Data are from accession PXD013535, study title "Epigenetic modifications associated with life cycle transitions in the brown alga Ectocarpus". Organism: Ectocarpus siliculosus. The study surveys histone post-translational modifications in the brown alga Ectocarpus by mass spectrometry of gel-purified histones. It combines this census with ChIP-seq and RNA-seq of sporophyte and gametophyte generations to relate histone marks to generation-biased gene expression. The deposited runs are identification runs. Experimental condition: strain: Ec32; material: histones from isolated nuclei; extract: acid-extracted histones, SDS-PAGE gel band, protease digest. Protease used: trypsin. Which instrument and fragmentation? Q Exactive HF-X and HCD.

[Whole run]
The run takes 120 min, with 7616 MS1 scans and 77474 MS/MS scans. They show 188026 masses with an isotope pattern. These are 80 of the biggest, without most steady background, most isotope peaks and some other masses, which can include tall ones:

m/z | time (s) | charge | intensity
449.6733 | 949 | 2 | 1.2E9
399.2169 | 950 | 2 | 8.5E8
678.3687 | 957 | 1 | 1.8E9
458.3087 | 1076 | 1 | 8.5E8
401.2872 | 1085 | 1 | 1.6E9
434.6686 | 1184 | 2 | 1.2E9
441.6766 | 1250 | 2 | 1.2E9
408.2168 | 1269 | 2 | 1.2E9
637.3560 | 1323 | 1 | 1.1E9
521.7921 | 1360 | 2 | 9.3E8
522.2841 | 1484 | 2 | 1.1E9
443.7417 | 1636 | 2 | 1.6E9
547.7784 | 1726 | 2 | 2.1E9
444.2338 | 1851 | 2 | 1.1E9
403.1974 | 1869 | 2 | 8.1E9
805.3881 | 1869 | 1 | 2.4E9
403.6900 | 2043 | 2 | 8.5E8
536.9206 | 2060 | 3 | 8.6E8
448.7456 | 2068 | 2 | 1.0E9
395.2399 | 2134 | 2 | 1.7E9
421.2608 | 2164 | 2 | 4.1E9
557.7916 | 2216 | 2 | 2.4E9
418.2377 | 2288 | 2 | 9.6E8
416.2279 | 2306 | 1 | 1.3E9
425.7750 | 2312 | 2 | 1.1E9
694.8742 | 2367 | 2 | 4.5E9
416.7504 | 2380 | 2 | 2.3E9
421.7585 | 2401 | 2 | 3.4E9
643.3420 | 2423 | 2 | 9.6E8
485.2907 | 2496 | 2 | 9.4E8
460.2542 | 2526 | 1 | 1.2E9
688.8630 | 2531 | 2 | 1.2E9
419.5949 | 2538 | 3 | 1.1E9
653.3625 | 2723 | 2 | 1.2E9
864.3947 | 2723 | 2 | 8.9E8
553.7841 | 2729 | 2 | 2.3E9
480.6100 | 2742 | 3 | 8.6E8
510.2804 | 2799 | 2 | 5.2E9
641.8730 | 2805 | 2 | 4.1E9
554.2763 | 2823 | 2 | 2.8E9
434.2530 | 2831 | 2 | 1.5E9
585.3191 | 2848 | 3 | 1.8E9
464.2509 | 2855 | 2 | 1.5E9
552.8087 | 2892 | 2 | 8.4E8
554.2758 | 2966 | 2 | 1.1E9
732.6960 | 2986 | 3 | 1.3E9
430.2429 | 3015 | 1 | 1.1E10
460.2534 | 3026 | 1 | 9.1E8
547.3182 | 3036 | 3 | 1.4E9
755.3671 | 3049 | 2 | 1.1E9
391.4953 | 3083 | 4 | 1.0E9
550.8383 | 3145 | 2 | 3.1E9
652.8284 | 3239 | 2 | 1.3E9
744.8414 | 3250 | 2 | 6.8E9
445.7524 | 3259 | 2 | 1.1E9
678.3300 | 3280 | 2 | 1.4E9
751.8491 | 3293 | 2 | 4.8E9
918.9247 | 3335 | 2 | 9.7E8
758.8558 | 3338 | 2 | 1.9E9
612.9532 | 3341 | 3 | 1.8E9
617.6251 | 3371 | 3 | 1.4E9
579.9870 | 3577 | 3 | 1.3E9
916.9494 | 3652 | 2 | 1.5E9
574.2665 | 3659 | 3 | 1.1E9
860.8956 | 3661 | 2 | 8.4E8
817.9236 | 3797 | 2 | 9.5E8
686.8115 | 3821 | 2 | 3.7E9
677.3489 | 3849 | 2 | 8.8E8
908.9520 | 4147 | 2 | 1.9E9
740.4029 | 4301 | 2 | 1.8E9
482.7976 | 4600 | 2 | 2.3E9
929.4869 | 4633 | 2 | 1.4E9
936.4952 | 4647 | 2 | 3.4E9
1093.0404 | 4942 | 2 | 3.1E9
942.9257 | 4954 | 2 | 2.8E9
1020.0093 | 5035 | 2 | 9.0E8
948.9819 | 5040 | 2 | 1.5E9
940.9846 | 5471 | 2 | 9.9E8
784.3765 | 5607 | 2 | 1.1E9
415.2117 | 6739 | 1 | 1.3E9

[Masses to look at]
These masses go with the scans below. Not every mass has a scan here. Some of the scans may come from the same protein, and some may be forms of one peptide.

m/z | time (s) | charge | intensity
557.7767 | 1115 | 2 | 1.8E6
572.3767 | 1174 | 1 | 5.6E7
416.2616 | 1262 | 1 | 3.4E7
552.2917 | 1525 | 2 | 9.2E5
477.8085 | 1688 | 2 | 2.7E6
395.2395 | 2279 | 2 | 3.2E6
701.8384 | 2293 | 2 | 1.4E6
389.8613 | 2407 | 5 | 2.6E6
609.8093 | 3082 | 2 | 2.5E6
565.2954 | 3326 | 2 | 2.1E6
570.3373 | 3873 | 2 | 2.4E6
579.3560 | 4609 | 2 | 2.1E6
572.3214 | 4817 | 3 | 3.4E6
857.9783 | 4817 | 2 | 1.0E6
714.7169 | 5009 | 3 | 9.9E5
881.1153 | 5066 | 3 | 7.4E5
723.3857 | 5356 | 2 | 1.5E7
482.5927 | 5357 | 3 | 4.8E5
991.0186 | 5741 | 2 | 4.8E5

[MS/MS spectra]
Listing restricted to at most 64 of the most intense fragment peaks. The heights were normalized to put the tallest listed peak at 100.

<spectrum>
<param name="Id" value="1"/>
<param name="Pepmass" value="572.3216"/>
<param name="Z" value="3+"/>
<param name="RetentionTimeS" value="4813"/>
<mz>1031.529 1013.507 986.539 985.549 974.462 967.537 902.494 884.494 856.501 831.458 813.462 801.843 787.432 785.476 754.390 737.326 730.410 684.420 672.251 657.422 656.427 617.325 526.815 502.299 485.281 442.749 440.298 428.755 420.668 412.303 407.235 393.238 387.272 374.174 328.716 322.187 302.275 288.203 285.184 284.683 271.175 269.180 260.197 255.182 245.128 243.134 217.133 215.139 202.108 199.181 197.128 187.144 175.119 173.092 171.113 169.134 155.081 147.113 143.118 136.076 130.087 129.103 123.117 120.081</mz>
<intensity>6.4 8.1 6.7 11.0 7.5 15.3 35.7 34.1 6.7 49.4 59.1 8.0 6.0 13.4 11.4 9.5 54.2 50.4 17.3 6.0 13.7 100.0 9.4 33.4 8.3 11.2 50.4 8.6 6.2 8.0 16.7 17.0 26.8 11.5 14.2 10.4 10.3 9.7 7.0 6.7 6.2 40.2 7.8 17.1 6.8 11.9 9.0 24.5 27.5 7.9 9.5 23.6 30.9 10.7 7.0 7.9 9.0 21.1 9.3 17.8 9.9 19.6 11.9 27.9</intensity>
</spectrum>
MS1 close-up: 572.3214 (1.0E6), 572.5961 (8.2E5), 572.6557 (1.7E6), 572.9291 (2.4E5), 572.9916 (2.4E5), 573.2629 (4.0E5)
Fragment assignments: {"imm. F": 120.08, "internal GL-CO": 143.12, "internal AT-H2O": 155.08, "internal GL": 171.11, "internal AT": 173.09, "y1": 175.12, "internal TI-CO": 187.14, "internal TI-H2O": 197.13, "internal TI": 215.14, "internal PF-CO": 217.13, "internal PF": 245.13, "b5++": 269.18, "y2-NH3": 271.18, "y2": 288.20, "internal PFE": 374.17, "y3": 387.27, "b7++": 407.24, "a4": 412.30, "b4": 440.30, "b8++": 442.75, "y4": 502.30, "y5": 617.33, "a6": 656.43, "b6": 684.42, "y6": 730.41, "b7": 813.46, "y7": 831.46, "a8": 856.50, "b8": 884.49, "y8": 902.49, "b9-H2O": 967.54, "b9": 985.55, "y9": 1031.53}
Best match: LRGLPFEATIDDVLR
Assignment confidence: 99%
Close rivals: none close
Source protein: Heterogeneous nuclear ribonucleoprotein, putative (Esi_0004_0283, D8LML1)

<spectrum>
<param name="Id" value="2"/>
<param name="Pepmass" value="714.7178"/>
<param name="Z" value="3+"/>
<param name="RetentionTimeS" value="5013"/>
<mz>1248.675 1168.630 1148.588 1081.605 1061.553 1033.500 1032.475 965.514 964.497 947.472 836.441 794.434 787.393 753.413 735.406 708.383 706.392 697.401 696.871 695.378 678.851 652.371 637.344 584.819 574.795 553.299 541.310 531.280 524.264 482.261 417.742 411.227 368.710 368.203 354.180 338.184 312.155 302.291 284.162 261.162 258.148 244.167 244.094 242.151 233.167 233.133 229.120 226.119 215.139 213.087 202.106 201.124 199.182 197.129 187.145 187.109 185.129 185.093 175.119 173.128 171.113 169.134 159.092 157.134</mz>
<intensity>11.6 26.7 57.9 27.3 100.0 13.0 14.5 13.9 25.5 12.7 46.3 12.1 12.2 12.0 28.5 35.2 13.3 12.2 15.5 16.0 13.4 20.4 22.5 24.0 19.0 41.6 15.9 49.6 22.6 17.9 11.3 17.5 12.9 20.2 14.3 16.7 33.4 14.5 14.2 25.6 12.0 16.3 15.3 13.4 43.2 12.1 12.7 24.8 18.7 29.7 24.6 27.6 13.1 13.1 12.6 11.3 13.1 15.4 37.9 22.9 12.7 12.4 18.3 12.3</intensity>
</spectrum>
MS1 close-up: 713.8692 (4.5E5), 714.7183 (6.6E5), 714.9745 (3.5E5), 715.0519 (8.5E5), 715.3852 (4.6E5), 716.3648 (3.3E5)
Fragment assignments: {"internal AL-CO": 157.13, "imm. W": 159.09, "internal VA": 171.11, "internal VT-CO": 173.13, "y1": 175.12, "internal SP": 185.09, "internal AL": 185.13, "internal VS": 187.11, "internal VT": 201.12, "internal PD": 213.09, "internal PQ": 226.12, "internal VAA": 242.15, "internal VSP": 284.16, "internal PDV": 312.16, "y2": 338.18, "internal PQQ": 354.18, "internal PDVV": 411.23, "internal PDVVA": 482.26, "y3": 524.26, "y8++": 531.28, "b6": 553.30, "y9++": 574.80, "y4": 637.34, "b8": 695.38, "y5": 708.38, "b9": 794.43, "y6": 836.44, "y7-NH3": 947.47, "y7": 964.50, "y8": 1061.55, "y9": 1148.59}
Best match: AAPDVVAAVTVSPQQALWYR
Assignment confidence: 99%
Close rivals: none close
Source protein: Uncharacterized protein (Esi_0142_0040, D7FK89)

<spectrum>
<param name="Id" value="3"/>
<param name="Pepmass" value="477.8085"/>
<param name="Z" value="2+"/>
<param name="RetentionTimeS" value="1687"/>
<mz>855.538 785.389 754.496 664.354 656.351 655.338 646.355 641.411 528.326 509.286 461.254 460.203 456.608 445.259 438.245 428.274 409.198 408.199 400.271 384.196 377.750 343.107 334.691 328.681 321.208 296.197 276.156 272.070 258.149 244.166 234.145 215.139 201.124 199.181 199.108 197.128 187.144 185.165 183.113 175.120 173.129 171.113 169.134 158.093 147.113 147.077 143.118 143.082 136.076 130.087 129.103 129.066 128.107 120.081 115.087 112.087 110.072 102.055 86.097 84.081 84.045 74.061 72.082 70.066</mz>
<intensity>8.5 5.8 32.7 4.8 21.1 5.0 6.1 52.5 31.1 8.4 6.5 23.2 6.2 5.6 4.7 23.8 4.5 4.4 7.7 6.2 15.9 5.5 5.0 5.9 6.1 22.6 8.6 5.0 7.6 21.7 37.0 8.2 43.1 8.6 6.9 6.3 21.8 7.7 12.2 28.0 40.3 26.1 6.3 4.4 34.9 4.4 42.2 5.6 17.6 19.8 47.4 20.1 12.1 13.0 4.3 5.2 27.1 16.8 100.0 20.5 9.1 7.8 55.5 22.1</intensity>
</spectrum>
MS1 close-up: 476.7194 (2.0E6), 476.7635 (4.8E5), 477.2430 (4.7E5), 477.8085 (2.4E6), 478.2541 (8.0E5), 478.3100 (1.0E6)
Fragment assignments: {"imm. P": 70.07, "imm. V": 72.08, "imm. T": 74.06, "imm. Q-NH3": 84.05, "imm. K-NH3": 84.08, "imm. L/I": 86.10, "imm. R-NH3": 112.09, "y1-H2O": 129.10, "y1-NH3": 130.09, "y1": 147.11, "a2": 173.13, "b2-H2O": 183.11, "internal TI-CO": 187.14, "internal TI-H2O": 197.13, "b2": 201.12, "internal TI": 215.14, "y2": 244.17, "b3-H2O": 296.20, "y5++": 321.21, "y6++": 377.75, "y3": 400.27, "y7++": 428.27, "y4": 528.33, "y5": 641.41, "y6": 754.50, "y7": 855.54}
Best match: VTILQRPK
Assignment confidence: 99%
Close rivals: none close
Source protein: Uncharacterized protein (Esi_0220_0028, D8LIN1)

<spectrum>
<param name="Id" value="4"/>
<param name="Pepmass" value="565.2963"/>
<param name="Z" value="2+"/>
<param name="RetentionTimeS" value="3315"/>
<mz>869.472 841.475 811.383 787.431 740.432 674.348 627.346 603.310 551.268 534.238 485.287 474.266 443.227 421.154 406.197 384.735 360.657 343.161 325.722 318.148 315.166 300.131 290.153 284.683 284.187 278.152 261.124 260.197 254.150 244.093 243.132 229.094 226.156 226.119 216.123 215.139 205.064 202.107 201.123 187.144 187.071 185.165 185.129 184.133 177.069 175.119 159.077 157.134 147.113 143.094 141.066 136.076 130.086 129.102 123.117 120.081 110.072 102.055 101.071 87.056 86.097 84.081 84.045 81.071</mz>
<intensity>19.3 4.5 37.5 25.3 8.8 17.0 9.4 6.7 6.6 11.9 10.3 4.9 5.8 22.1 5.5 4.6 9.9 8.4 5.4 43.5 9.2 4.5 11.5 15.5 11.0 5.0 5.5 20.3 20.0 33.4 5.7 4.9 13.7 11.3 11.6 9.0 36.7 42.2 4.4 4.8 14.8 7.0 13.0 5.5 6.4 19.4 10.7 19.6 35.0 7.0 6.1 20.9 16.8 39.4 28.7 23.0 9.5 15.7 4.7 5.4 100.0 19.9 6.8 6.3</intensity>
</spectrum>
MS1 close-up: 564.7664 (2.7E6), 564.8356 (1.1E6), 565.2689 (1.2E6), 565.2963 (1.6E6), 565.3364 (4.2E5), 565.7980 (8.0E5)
Fragment assignments: {"imm. E-H2O": 84.05, "imm. L/I": 86.10, "imm. E": 102.06, "a2": 159.08, "y1": 175.12, "b2": 187.07, "b3": 244.09, "a4": 315.17, "b4": 343.16, "y4": 474.27, "y5": 603.31, "y6": 674.35, "y7": 787.43, "y8-NH3": 869.47}
Best match: DAGVLAEAVER
Assignment confidence: 99%
Close rivals: none close
Source protein: 3-dehydroquinate synthase, chloroplastic (Esi_0013_0196, D8LEE6)

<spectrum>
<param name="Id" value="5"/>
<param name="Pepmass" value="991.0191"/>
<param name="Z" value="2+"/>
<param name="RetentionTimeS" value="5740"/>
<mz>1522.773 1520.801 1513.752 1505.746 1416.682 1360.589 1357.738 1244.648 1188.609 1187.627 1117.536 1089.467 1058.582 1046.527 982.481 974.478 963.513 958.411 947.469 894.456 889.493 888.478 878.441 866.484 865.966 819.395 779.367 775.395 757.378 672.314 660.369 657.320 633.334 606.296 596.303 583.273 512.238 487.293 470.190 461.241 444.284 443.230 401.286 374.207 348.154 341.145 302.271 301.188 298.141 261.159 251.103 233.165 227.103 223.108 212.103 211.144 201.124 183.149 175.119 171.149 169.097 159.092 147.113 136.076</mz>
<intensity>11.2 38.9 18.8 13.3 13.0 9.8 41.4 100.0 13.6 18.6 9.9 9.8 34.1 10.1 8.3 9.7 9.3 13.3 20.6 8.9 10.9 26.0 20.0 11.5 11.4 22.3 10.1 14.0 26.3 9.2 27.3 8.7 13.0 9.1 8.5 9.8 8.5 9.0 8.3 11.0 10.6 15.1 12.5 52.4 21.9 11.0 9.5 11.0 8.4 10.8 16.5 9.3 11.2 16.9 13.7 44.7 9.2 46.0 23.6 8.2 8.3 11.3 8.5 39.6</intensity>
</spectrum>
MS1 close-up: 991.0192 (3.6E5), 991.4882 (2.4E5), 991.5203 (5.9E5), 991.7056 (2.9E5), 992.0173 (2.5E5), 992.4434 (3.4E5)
Fragment assignments: {"imm. Y": 136.08, "y1": 175.12, "internal PI-CO": 183.15, "internal PI": 211.14, "a2": 223.11, "b2": 251.10, "b3": 348.15, "internal YPI": 374.21, "y3": 401.29, "b4-H2O": 443.23, "b4": 461.24, "internal PIYI": 487.29, "b5-H2O": 606.30, "y6": 660.37, "y7-H2O": 757.38, "y7": 775.40, "y16++": 865.97, "y8": 888.48, "y10": 1058.58, "y11": 1187.63, "y12": 1244.65, "y13": 1357.74, "y14": 1520.80}
Best match: SYPIYIGEGILDSGDLLR
Assignment confidence: 99%
Close rivals: none close
Source protein: 3-dehydroquinate synthase, chloroplastic (Esi_0013_0196, D8LEE6)

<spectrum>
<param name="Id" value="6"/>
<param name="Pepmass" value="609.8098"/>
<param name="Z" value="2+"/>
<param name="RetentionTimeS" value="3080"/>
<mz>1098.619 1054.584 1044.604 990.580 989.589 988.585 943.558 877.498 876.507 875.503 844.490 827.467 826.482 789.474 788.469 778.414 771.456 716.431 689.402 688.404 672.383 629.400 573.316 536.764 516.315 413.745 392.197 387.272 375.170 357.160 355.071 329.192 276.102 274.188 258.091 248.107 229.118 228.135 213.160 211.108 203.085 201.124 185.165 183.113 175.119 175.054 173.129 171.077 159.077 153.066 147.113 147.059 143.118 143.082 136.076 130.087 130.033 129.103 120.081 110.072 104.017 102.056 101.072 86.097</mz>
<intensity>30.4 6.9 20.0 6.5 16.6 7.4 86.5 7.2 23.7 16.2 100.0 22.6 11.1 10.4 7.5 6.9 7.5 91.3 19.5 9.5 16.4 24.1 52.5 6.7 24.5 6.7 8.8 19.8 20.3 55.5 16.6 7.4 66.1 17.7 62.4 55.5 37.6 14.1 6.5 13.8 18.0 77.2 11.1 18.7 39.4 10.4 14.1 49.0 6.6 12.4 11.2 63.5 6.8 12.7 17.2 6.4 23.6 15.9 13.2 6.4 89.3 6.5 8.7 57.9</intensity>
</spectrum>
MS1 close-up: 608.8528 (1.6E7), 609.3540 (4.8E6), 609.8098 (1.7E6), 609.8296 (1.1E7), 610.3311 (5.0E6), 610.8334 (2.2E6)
Fragment assignments: {"imm. F": 120.08, "b2": 159.08, "y1": 175.12, "y3": 329.19, "y5": 573.32, "y6": 672.38, "y7": 771.46}
Best match: GTSSDVVPFPGR
Assignment confidence: 90%
Close rivals: none close
Source protein: Uncharacterized protein (Esi_0142_0040, D7FK89)

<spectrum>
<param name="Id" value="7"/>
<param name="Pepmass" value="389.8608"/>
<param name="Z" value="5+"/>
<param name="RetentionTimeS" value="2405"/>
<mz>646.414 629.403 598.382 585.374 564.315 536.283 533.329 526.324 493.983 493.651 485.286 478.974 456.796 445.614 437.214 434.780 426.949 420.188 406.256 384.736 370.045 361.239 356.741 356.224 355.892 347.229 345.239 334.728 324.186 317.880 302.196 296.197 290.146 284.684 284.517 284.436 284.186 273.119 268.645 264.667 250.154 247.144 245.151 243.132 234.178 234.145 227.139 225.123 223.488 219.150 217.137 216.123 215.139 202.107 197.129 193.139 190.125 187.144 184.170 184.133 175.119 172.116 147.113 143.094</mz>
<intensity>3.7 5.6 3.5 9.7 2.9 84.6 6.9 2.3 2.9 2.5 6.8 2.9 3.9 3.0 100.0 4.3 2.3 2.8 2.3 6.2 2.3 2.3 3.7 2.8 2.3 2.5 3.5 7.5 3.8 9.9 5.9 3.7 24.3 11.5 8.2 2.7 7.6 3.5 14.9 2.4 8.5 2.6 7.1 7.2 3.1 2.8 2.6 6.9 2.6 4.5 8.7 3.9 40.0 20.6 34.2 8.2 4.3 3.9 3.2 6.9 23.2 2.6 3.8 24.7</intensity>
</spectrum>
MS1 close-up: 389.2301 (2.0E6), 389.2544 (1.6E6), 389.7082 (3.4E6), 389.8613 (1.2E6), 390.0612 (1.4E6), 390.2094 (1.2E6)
Fragment assignments: no ion series assigned
Best match: unidentified

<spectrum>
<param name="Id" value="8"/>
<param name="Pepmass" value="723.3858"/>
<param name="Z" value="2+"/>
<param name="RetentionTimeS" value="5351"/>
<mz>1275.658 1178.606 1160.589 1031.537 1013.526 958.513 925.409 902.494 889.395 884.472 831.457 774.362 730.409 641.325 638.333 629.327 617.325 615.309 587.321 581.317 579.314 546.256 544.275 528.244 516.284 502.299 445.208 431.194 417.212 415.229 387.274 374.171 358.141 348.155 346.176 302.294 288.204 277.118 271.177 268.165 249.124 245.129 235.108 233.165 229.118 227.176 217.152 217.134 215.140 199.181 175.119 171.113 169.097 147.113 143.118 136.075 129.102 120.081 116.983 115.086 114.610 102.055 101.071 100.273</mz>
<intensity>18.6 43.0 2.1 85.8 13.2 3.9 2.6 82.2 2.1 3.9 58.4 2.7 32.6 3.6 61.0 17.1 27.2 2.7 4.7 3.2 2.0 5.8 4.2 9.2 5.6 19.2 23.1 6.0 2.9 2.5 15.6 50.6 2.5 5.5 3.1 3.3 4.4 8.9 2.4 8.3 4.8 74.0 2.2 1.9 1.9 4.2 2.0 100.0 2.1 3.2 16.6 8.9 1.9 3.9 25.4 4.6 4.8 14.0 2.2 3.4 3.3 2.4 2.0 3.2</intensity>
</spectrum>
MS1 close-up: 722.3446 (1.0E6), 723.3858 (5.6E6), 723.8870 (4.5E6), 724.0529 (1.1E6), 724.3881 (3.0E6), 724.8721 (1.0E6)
Compared with scan 1, the neutral mass is about 269.19 Da lighter. The peaks in common include that scan's y2, y3, y4, y5, y6, y7, y8 and y9. Moved by the same mass: scan 1's b4 to 171.11 (b2 here), b7 to 544.28 (b5 here), b8 to 615.31 (b6 here).
Fragment assignments: {"imm. E": 102.06, "imm. F": 120.08, "a2": 143.12, "b2": 171.11, "y1": 175.12, "internal TI": 215.14, "internal PF-CO": 217.13, "internal ID": 229.12, "internal PF": 245.13, "internal FE-CO": 249.12, "b3": 268.17, "y2-NH3": 271.18, "internal FE": 277.12, "y2": 288.20, "internal FEA": 348.16, "internal PFE": 374.17, "y3": 387.27, "internal PFEA": 445.21, "y4": 502.30, "a5": 516.28, "b5": 544.28, "internal PFEAT": 546.26, "a6": 587.32, "b6": 615.31, "y5": 617.33, "y11-H2O++": 629.33, "y11++": 638.33, "y6": 730.41, "y7": 831.46, "y8": 902.49, "y9-H2O": 1013.53, "y9": 1031.54, "y10-H2O": 1160.59, "y10": 1178.61, "y11": 1275.66}
Best match: GLPFEATIDDVLR
Assignment confidence: 99%
Close rivals: none close
Source protein: Heterogeneous nuclear ribonucleoprotein, putative (Esi_0004_0283, D8LML1)

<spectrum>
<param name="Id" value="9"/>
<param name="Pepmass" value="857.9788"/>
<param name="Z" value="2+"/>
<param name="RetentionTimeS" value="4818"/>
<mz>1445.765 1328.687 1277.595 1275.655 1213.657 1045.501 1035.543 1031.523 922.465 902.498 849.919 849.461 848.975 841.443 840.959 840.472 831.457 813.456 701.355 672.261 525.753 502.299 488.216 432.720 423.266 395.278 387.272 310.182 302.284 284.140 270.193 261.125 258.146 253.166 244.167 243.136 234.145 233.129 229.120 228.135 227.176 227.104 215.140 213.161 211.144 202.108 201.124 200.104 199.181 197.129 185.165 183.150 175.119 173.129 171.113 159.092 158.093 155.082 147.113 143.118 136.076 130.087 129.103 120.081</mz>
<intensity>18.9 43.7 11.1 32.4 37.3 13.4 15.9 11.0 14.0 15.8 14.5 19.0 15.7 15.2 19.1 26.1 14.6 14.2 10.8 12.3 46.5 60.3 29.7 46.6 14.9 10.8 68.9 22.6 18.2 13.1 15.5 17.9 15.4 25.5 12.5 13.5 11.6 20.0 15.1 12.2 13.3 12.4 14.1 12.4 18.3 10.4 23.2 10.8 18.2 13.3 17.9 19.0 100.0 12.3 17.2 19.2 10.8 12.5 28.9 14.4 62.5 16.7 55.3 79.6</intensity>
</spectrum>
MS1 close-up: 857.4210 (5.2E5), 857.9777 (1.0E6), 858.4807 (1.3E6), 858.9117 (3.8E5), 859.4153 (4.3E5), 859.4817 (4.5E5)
Same neutral mass as scan 1, at another charge and at about the same time. The peaks in common include that scan's b7, y1, y3, y4, y7 and y8.
Fragment assignments: {"imm. F": 120.08, "internal GL-CO": 143.12, "y1-NH3": 158.09, "internal GL": 171.11, "y1": 175.12, "internal LP-CO": 183.15, "internal VL-CO": 185.17, "internal TI-H2O": 197.13, "internal ID-CO": 201.12, "internal LP": 211.14, "internal VL": 213.16, "internal TI": 215.14, "internal ID": 229.12, "b2-NH3": 253.17, "b2": 270.19, "y3": 387.27, "b4-NH3": 423.27, "y4": 502.30, "b7": 813.46, "y7": 831.46, "precursor-H2O++": 848.98, "precursor-NH3++": 849.46, "y8": 902.50, "b11": 1213.66, "y11": 1275.66, "b12": 1328.69, "y13": 1445.77}
Best match: LRGLPFEATIDDVLR
Assignment confidence: 99%
Close rivals: none close
Source protein: Heterogeneous nuclear ribonucleoprotein, putative (Esi_0004_0283, D8LML1)

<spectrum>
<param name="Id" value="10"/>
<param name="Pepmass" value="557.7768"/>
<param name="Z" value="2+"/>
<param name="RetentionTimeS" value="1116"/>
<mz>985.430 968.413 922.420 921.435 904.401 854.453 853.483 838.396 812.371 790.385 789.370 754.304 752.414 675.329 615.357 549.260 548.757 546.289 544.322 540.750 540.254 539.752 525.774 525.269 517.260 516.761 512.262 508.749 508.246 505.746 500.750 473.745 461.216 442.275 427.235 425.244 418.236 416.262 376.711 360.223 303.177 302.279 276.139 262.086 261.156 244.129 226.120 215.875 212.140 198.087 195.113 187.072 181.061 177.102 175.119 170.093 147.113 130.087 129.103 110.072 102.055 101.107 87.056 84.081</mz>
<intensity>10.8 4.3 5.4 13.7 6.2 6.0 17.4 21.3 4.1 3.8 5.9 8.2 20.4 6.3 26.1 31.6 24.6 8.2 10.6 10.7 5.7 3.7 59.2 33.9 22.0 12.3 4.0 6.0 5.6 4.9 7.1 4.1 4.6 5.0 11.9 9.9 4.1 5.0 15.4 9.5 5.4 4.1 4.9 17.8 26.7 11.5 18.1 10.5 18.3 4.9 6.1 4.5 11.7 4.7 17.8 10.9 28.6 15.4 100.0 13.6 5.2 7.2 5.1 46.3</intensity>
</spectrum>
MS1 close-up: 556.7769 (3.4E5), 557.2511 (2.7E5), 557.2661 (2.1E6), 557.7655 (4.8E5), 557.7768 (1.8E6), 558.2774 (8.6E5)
Fragment assignments: {"a1": 87.06, "imm. H": 110.07, "y1": 175.12, "b2-CH4SO": 198.09, "b2": 262.09, "y2": 303.18, "y6++": 376.71, "y3": 416.26, "y7++": 427.24, "y8++": 500.75, "precursor-CH4SO++": 525.77, "y4": 544.32, "precursor-NH3++": 549.26, "y5": 615.36, "y6": 752.41, "b7": 812.37, "b8-H2O": 922.42}
Best match: NM[Oxidation]THAQLQR
Assignment confidence: 99%
Close rivals: none close
Source protein: Uncharacterized protein (Esi_0220_0028, D8LIN1)
Looks chimeric with: KM[Oxidation]YEGEVNK/2 at m/z 557.27, with y1 147.11, y2 261.16, b2 276.14, y3 360.22, y5 546.29, y6 675.33, b6 754.30, y7 838.40, y8 985.43

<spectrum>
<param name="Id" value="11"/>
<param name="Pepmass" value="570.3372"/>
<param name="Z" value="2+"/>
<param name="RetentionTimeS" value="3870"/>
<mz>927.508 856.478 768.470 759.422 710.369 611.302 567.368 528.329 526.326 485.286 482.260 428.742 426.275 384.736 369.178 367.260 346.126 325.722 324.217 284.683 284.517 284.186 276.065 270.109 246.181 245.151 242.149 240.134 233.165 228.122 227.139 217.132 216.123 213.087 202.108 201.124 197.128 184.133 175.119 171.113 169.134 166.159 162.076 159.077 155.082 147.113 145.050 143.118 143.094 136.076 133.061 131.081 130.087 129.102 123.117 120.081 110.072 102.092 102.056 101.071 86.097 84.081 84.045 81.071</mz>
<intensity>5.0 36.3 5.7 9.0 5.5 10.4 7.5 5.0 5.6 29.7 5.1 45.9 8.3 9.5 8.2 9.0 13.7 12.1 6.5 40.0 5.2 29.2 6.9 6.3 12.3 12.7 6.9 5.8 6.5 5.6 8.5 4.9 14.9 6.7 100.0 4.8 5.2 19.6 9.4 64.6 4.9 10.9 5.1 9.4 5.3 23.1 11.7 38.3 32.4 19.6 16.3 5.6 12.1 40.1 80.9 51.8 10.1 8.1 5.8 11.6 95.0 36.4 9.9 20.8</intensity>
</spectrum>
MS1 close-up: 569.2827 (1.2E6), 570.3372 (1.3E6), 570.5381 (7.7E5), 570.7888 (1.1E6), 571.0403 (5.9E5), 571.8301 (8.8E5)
Fragment assignments: {"imm. E-H2O": 84.05, "imm. K-NH3": 84.08, "imm. L/I": 86.10, "imm. E": 102.06, "y1-H2O": 129.10, "y1-NH3": 130.09, "a2": 143.12, "y1": 147.11, "b2": 171.11, "y2": 246.18, "internal PGD": 270.11, "internal PGDV": 369.18, "y8++": 428.74, "internal PGDVL": 482.26, "y9++": 485.29, "internal PGDVLE": 611.30, "y7": 759.42, "y8": 856.48}
Best match: AVLPGDVLEVK
Assignment confidence: 99%
Close rivals: none close
Source protein: Uncharacterized protein (Esi_0142_0040, D7FK89)

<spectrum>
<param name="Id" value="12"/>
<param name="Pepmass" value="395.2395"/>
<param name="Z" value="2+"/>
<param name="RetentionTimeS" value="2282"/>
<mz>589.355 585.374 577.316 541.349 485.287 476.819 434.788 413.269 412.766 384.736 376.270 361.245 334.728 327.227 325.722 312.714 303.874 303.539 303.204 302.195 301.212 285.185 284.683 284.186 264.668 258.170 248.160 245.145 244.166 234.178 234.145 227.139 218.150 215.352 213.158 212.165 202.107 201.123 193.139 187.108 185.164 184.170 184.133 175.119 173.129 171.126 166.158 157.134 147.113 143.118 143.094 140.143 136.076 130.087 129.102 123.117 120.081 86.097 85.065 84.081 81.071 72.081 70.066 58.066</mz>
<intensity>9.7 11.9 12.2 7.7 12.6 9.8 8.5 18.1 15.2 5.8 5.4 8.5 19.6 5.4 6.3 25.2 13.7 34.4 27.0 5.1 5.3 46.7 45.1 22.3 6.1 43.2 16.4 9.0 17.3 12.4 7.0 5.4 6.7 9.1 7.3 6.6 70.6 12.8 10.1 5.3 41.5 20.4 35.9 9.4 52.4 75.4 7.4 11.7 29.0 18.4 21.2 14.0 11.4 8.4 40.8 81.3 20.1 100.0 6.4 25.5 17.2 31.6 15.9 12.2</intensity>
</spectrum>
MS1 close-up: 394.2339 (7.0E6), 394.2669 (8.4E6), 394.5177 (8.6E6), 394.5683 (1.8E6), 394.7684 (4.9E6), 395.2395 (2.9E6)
Fragment assignments: {"imm. V": 72.08, "imm. K-NH3": 84.08, "imm. L/I": 86.10, "y1-H2O": 129.10, "y1-NH3": 130.09, "y1": 147.11, "a2": 185.16, "b2": 213.16, "y2": 248.16, "y3": 361.25, "y5": 577.32}
Best match: LVTDLTK
Assignment confidence: 45%
Close rivals: SLEVLTK [10%]; another sequence or form [45%]
Source protein: Albumin (ALB, P02769, Bos taurus), a common contaminant, if the peptide is right

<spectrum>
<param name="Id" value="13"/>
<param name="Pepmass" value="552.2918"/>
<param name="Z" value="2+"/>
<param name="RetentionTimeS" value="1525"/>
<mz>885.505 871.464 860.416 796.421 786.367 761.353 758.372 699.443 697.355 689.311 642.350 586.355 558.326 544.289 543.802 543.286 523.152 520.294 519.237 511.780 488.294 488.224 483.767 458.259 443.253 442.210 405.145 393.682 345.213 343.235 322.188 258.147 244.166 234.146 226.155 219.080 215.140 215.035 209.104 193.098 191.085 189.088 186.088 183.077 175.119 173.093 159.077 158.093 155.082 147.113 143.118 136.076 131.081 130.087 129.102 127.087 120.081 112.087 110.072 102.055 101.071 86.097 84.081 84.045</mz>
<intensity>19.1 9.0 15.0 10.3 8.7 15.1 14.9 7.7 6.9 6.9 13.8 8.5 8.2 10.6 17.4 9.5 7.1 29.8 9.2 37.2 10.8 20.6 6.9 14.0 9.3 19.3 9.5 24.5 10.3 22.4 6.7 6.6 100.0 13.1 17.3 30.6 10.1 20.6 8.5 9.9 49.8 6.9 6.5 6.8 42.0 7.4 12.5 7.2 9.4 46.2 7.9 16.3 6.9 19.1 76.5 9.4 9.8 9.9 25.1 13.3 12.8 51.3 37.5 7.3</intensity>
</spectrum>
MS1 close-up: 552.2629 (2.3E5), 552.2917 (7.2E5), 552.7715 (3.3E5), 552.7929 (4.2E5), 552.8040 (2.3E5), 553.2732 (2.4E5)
Fragment assignments: {"imm. E-H2O": 84.05, "imm. K-NH3": 84.08, "imm. L/I": 86.10, "imm. E": 102.06, "y1-H2O": 129.10, "y1-NH3": 130.09, "y1": 147.11, "b2-CH4SO": 155.08, "a2": 191.09, "b2": 219.08, "y2-H2O": 226.16, "y2": 244.17, "y3": 343.24, "b4": 405.15, "y8++": 443.25, "y4": 458.26, "precursor-CH4SO++": 520.29, "precursor-H2O++": 543.29, "y5": 586.36, "b7-CH4SO": 697.36, "y6": 699.44, "b7": 761.35, "b8-CH4SO": 796.42, "b8": 860.42, "y8": 885.51}
Best match: M[Oxidation]AGELKDVPK
Assignment confidence: 99%
Close rivals: none close
Source protein: Tha4/Hcf106 protein (Esi_0067_0034, D7G5Q7)

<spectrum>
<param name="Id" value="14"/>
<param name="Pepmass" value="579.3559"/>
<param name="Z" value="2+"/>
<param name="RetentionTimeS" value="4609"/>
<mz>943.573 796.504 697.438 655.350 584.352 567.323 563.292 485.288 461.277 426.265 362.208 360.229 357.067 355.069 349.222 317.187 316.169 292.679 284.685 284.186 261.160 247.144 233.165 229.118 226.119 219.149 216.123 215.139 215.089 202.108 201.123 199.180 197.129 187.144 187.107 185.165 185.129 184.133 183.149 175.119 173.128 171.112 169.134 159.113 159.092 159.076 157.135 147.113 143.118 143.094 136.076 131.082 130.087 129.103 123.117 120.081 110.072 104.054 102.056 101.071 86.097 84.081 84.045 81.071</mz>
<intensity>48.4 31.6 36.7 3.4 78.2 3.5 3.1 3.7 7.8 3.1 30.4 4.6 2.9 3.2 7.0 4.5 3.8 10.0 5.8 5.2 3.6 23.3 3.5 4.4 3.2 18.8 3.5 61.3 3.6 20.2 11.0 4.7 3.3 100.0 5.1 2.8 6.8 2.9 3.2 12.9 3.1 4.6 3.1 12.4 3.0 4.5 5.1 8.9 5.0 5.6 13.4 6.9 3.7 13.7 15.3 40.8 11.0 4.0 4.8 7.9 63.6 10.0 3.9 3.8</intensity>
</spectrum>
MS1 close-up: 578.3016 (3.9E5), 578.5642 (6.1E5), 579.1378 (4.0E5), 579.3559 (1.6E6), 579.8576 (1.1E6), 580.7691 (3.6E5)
Fragment assignments: {"imm. Q-NH3": 84.05, "imm. L/I": 86.10, "imm. Q": 101.07, "imm. F": 120.08, "internal AL-CO": 157.14, "y1": 175.12, "internal AL": 185.13, "a2": 187.14, "b2-H2O": 197.13, "b2": 215.14, "internal FV-CO": 219.15, "internal PQ": 226.12, "internal LF-CO": 233.17, "internal FV": 247.14, "internal LF": 261.16, "y5++": 292.68, "y6++": 349.22, "internal LFV": 360.23, "b3": 362.21, "b4": 461.28, "y5-NH3": 567.32, "y5": 584.35, "y6": 697.44, "y7": 796.50, "y8": 943.57}
Best match: TLFVLPQALR
Assignment confidence: 99%
Close rivals: none close
Source protein: Uncharacterized protein (Esi_0142_0040, D7FK89)

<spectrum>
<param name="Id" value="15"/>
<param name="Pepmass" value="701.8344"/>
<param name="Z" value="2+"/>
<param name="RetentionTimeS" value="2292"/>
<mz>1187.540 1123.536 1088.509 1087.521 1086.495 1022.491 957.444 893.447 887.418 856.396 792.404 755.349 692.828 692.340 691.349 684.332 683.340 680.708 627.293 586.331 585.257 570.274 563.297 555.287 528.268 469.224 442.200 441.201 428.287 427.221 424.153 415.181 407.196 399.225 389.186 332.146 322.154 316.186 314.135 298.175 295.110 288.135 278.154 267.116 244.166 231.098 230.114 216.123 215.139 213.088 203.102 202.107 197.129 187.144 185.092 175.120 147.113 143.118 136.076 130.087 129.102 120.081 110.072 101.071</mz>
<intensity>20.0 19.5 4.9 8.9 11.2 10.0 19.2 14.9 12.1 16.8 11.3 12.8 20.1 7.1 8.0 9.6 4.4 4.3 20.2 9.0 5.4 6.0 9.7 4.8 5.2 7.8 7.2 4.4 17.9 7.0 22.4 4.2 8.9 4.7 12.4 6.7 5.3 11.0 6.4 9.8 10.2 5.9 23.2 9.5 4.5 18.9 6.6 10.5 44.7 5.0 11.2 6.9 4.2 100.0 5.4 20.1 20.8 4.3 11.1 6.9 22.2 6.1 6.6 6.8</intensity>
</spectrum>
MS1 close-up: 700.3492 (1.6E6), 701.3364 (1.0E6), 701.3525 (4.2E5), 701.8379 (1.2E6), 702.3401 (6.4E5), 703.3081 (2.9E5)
Fragment assignments: {"imm. Q": 101.07, "imm. F": 120.08, "y1": 175.12, "internal TT-H2O": 185.09, "a2": 187.14, "b2-H2O": 197.13, "internal TT": 203.10, "internal TE-H2O": 213.09, "b2": 215.14, "internal TQ": 230.11, "internal TE": 231.10, "internal FM[Oxidation]-CO": 267.12, "internal FM[Oxidation]": 295.11, "b3-H2O": 298.18, "internal TET-H2O": 314.14, "b3": 316.19, "y2": 322.15, "internal TET": 332.15, "b4-H2O": 427.22, "y3": 469.22, "b5-H2O": 528.27, "y5-CH4SO": 563.30, "y4": 570.27, "y10-H2O++": 585.26, "y5": 627.29, "y6-CH4SO": 691.35, "precursor-H2O++": 692.34, "precursor-NH3++": 692.83, "y6": 755.35, "y7-CH4SO": 792.40, "y7": 856.40, "y8-CH4SO": 893.45, "y8": 957.44, "y9-CH4SO": 1022.49, "y9": 1086.50, "y10-CH4SO": 1123.54, "y10": 1187.54}
Best match: TLTETTQGTFM[Oxidation]R via the M+1 peak
Assignment confidence: 90%
Close rivals: none close
Source protein: Uncharacterized protein (Esi_0142_0040, D7FK89)

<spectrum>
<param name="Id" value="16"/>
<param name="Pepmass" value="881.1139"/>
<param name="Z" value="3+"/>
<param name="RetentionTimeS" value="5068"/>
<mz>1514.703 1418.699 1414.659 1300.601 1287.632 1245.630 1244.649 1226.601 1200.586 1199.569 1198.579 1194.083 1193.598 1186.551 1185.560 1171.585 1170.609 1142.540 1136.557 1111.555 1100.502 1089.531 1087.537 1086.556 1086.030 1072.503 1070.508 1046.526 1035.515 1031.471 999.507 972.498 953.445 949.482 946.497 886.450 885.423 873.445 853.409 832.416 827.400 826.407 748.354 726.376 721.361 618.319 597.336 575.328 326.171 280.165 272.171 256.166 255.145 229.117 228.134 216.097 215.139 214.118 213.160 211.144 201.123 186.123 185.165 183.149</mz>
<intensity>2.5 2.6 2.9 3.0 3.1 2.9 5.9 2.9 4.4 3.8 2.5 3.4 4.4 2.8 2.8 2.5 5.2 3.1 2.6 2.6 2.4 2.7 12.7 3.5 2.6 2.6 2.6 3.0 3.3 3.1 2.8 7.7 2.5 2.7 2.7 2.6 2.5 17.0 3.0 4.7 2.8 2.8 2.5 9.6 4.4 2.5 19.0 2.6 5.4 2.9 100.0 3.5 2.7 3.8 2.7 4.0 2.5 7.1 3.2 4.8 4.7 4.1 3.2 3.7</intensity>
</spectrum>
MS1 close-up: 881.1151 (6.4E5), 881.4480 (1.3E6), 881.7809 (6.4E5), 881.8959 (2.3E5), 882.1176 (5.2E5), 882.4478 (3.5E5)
Fragment assignments: {"internal PL-CO": 183.15, "internal VN-CO": 186.12, "internal SI": 201.12, "internal PL": 211.14, "internal VN": 214.12, "internal NT": 216.10, "internal GGI": 228.13, "internal ID": 229.12, "y2-NH3": 255.15, "b3": 256.17, "y2": 272.17, "internal PLD": 326.17, "y5": 597.34, "b14++": 721.36, "y6": 726.38, "b16-H2O++": 826.41, "y7": 873.45, "b18-H2O++": 949.48, "y8": 972.50, "y9-NH3": 1070.51, "y19++": 1086.03, "y9": 1087.54, "y20++": 1136.56, "y21++": 1193.60, "b12": 1226.60, "y11": 1287.63}
Best match: GVVNTGGILHYDQSIDVFEPLDPR
Assignment confidence: 99%
Close rivals: none close
Source protein: Uncharacterized protein (Esi_0142_0040, D7FK89)

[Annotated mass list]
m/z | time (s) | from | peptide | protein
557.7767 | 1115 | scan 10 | NM[Oxidation]THAQLQR | Uncharacterized protein (D8LIN1)
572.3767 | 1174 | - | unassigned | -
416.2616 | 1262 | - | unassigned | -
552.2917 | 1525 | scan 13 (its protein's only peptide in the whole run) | M[Oxidation]AGELKDVPK | Tha4/Hcf106 protein (D7G5Q7) (rests on one peptide)
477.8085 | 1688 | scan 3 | VTILQRPK | Uncharacterized protein (D8LIN1)
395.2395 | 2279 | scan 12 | LVTDLTK (only a guess) | ALB of Bos taurus, a contaminant, if the peptide is right
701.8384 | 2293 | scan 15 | TLTETTQGTFM[Oxidation]R via the M+1 peak | Uncharacterized protein (D7FK89)
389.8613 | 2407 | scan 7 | unassigned | -
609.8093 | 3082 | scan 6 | GTSSDVVPFPGR | Uncharacterized protein (D7FK89)
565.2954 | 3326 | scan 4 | DAGVLAEAVER | 3-dehydroquinate synthase, chloroplastic (D8LEE6)
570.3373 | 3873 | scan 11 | AVLPGDVLEVK | Uncharacterized protein (D7FK89)
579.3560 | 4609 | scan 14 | TLFVLPQALR | Uncharacterized protein (D7FK89)
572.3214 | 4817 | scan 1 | LRGLPFEATIDDVLR | Heterogeneous nuclear ribonucleoprotein, putative (D8LML1)
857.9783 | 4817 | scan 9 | LRGLPFEATIDDVLR | Heterogeneous nuclear ribonucleoprotein, putative (D8LML1)
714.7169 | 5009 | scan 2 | AAPDVVAAVTVSPQQALWYR | Uncharacterized protein (D7FK89)
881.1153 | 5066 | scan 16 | GVVNTGGILHYDQSIDVFEPLDPR | Uncharacterized protein (D7FK89)
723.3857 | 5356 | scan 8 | GLPFEATIDDVLR | Heterogeneous nuclear ribonucleoprotein, putative (D8LML1)
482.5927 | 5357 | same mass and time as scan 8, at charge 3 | GLPFEATIDDVLR | Heterogeneous nuclear ribonucleoprotein, putative (D8LML1)
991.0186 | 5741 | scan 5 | SYPIYIGEGILDSGDLLR | 3-dehydroquinate synthase, chloroplastic (D8LEE6)

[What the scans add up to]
- Scans 1, 8 and 9: 2 peptides of Heterogeneous nuclear ribonucleoprotein, putative (Esi_0004_0283, D8LML1). These scans cover residues 94-108 of its 305 residues.
- Scans 2, 6, 11, 14, 15 and 16: 6 peptides of Uncharacterized protein (Esi_0142_0040, D7FK89). These scans cover residues 64-109, 144-155, 176-195 and 256-266 of its 414 residues.
- Scans 3 and 10: 2 peptides of Uncharacterized protein (Esi_0220_0028, D8LIN1). These scans cover residues 11-18 and 84-92 of its 107 residues.
- Scans 4 and 5: 2 peptides of 3-dehydroquinate synthase, chloroplastic (Esi_0013_0196, D8LEE6). These scans cover residues 90-107 and 289-299 of its 444 residues.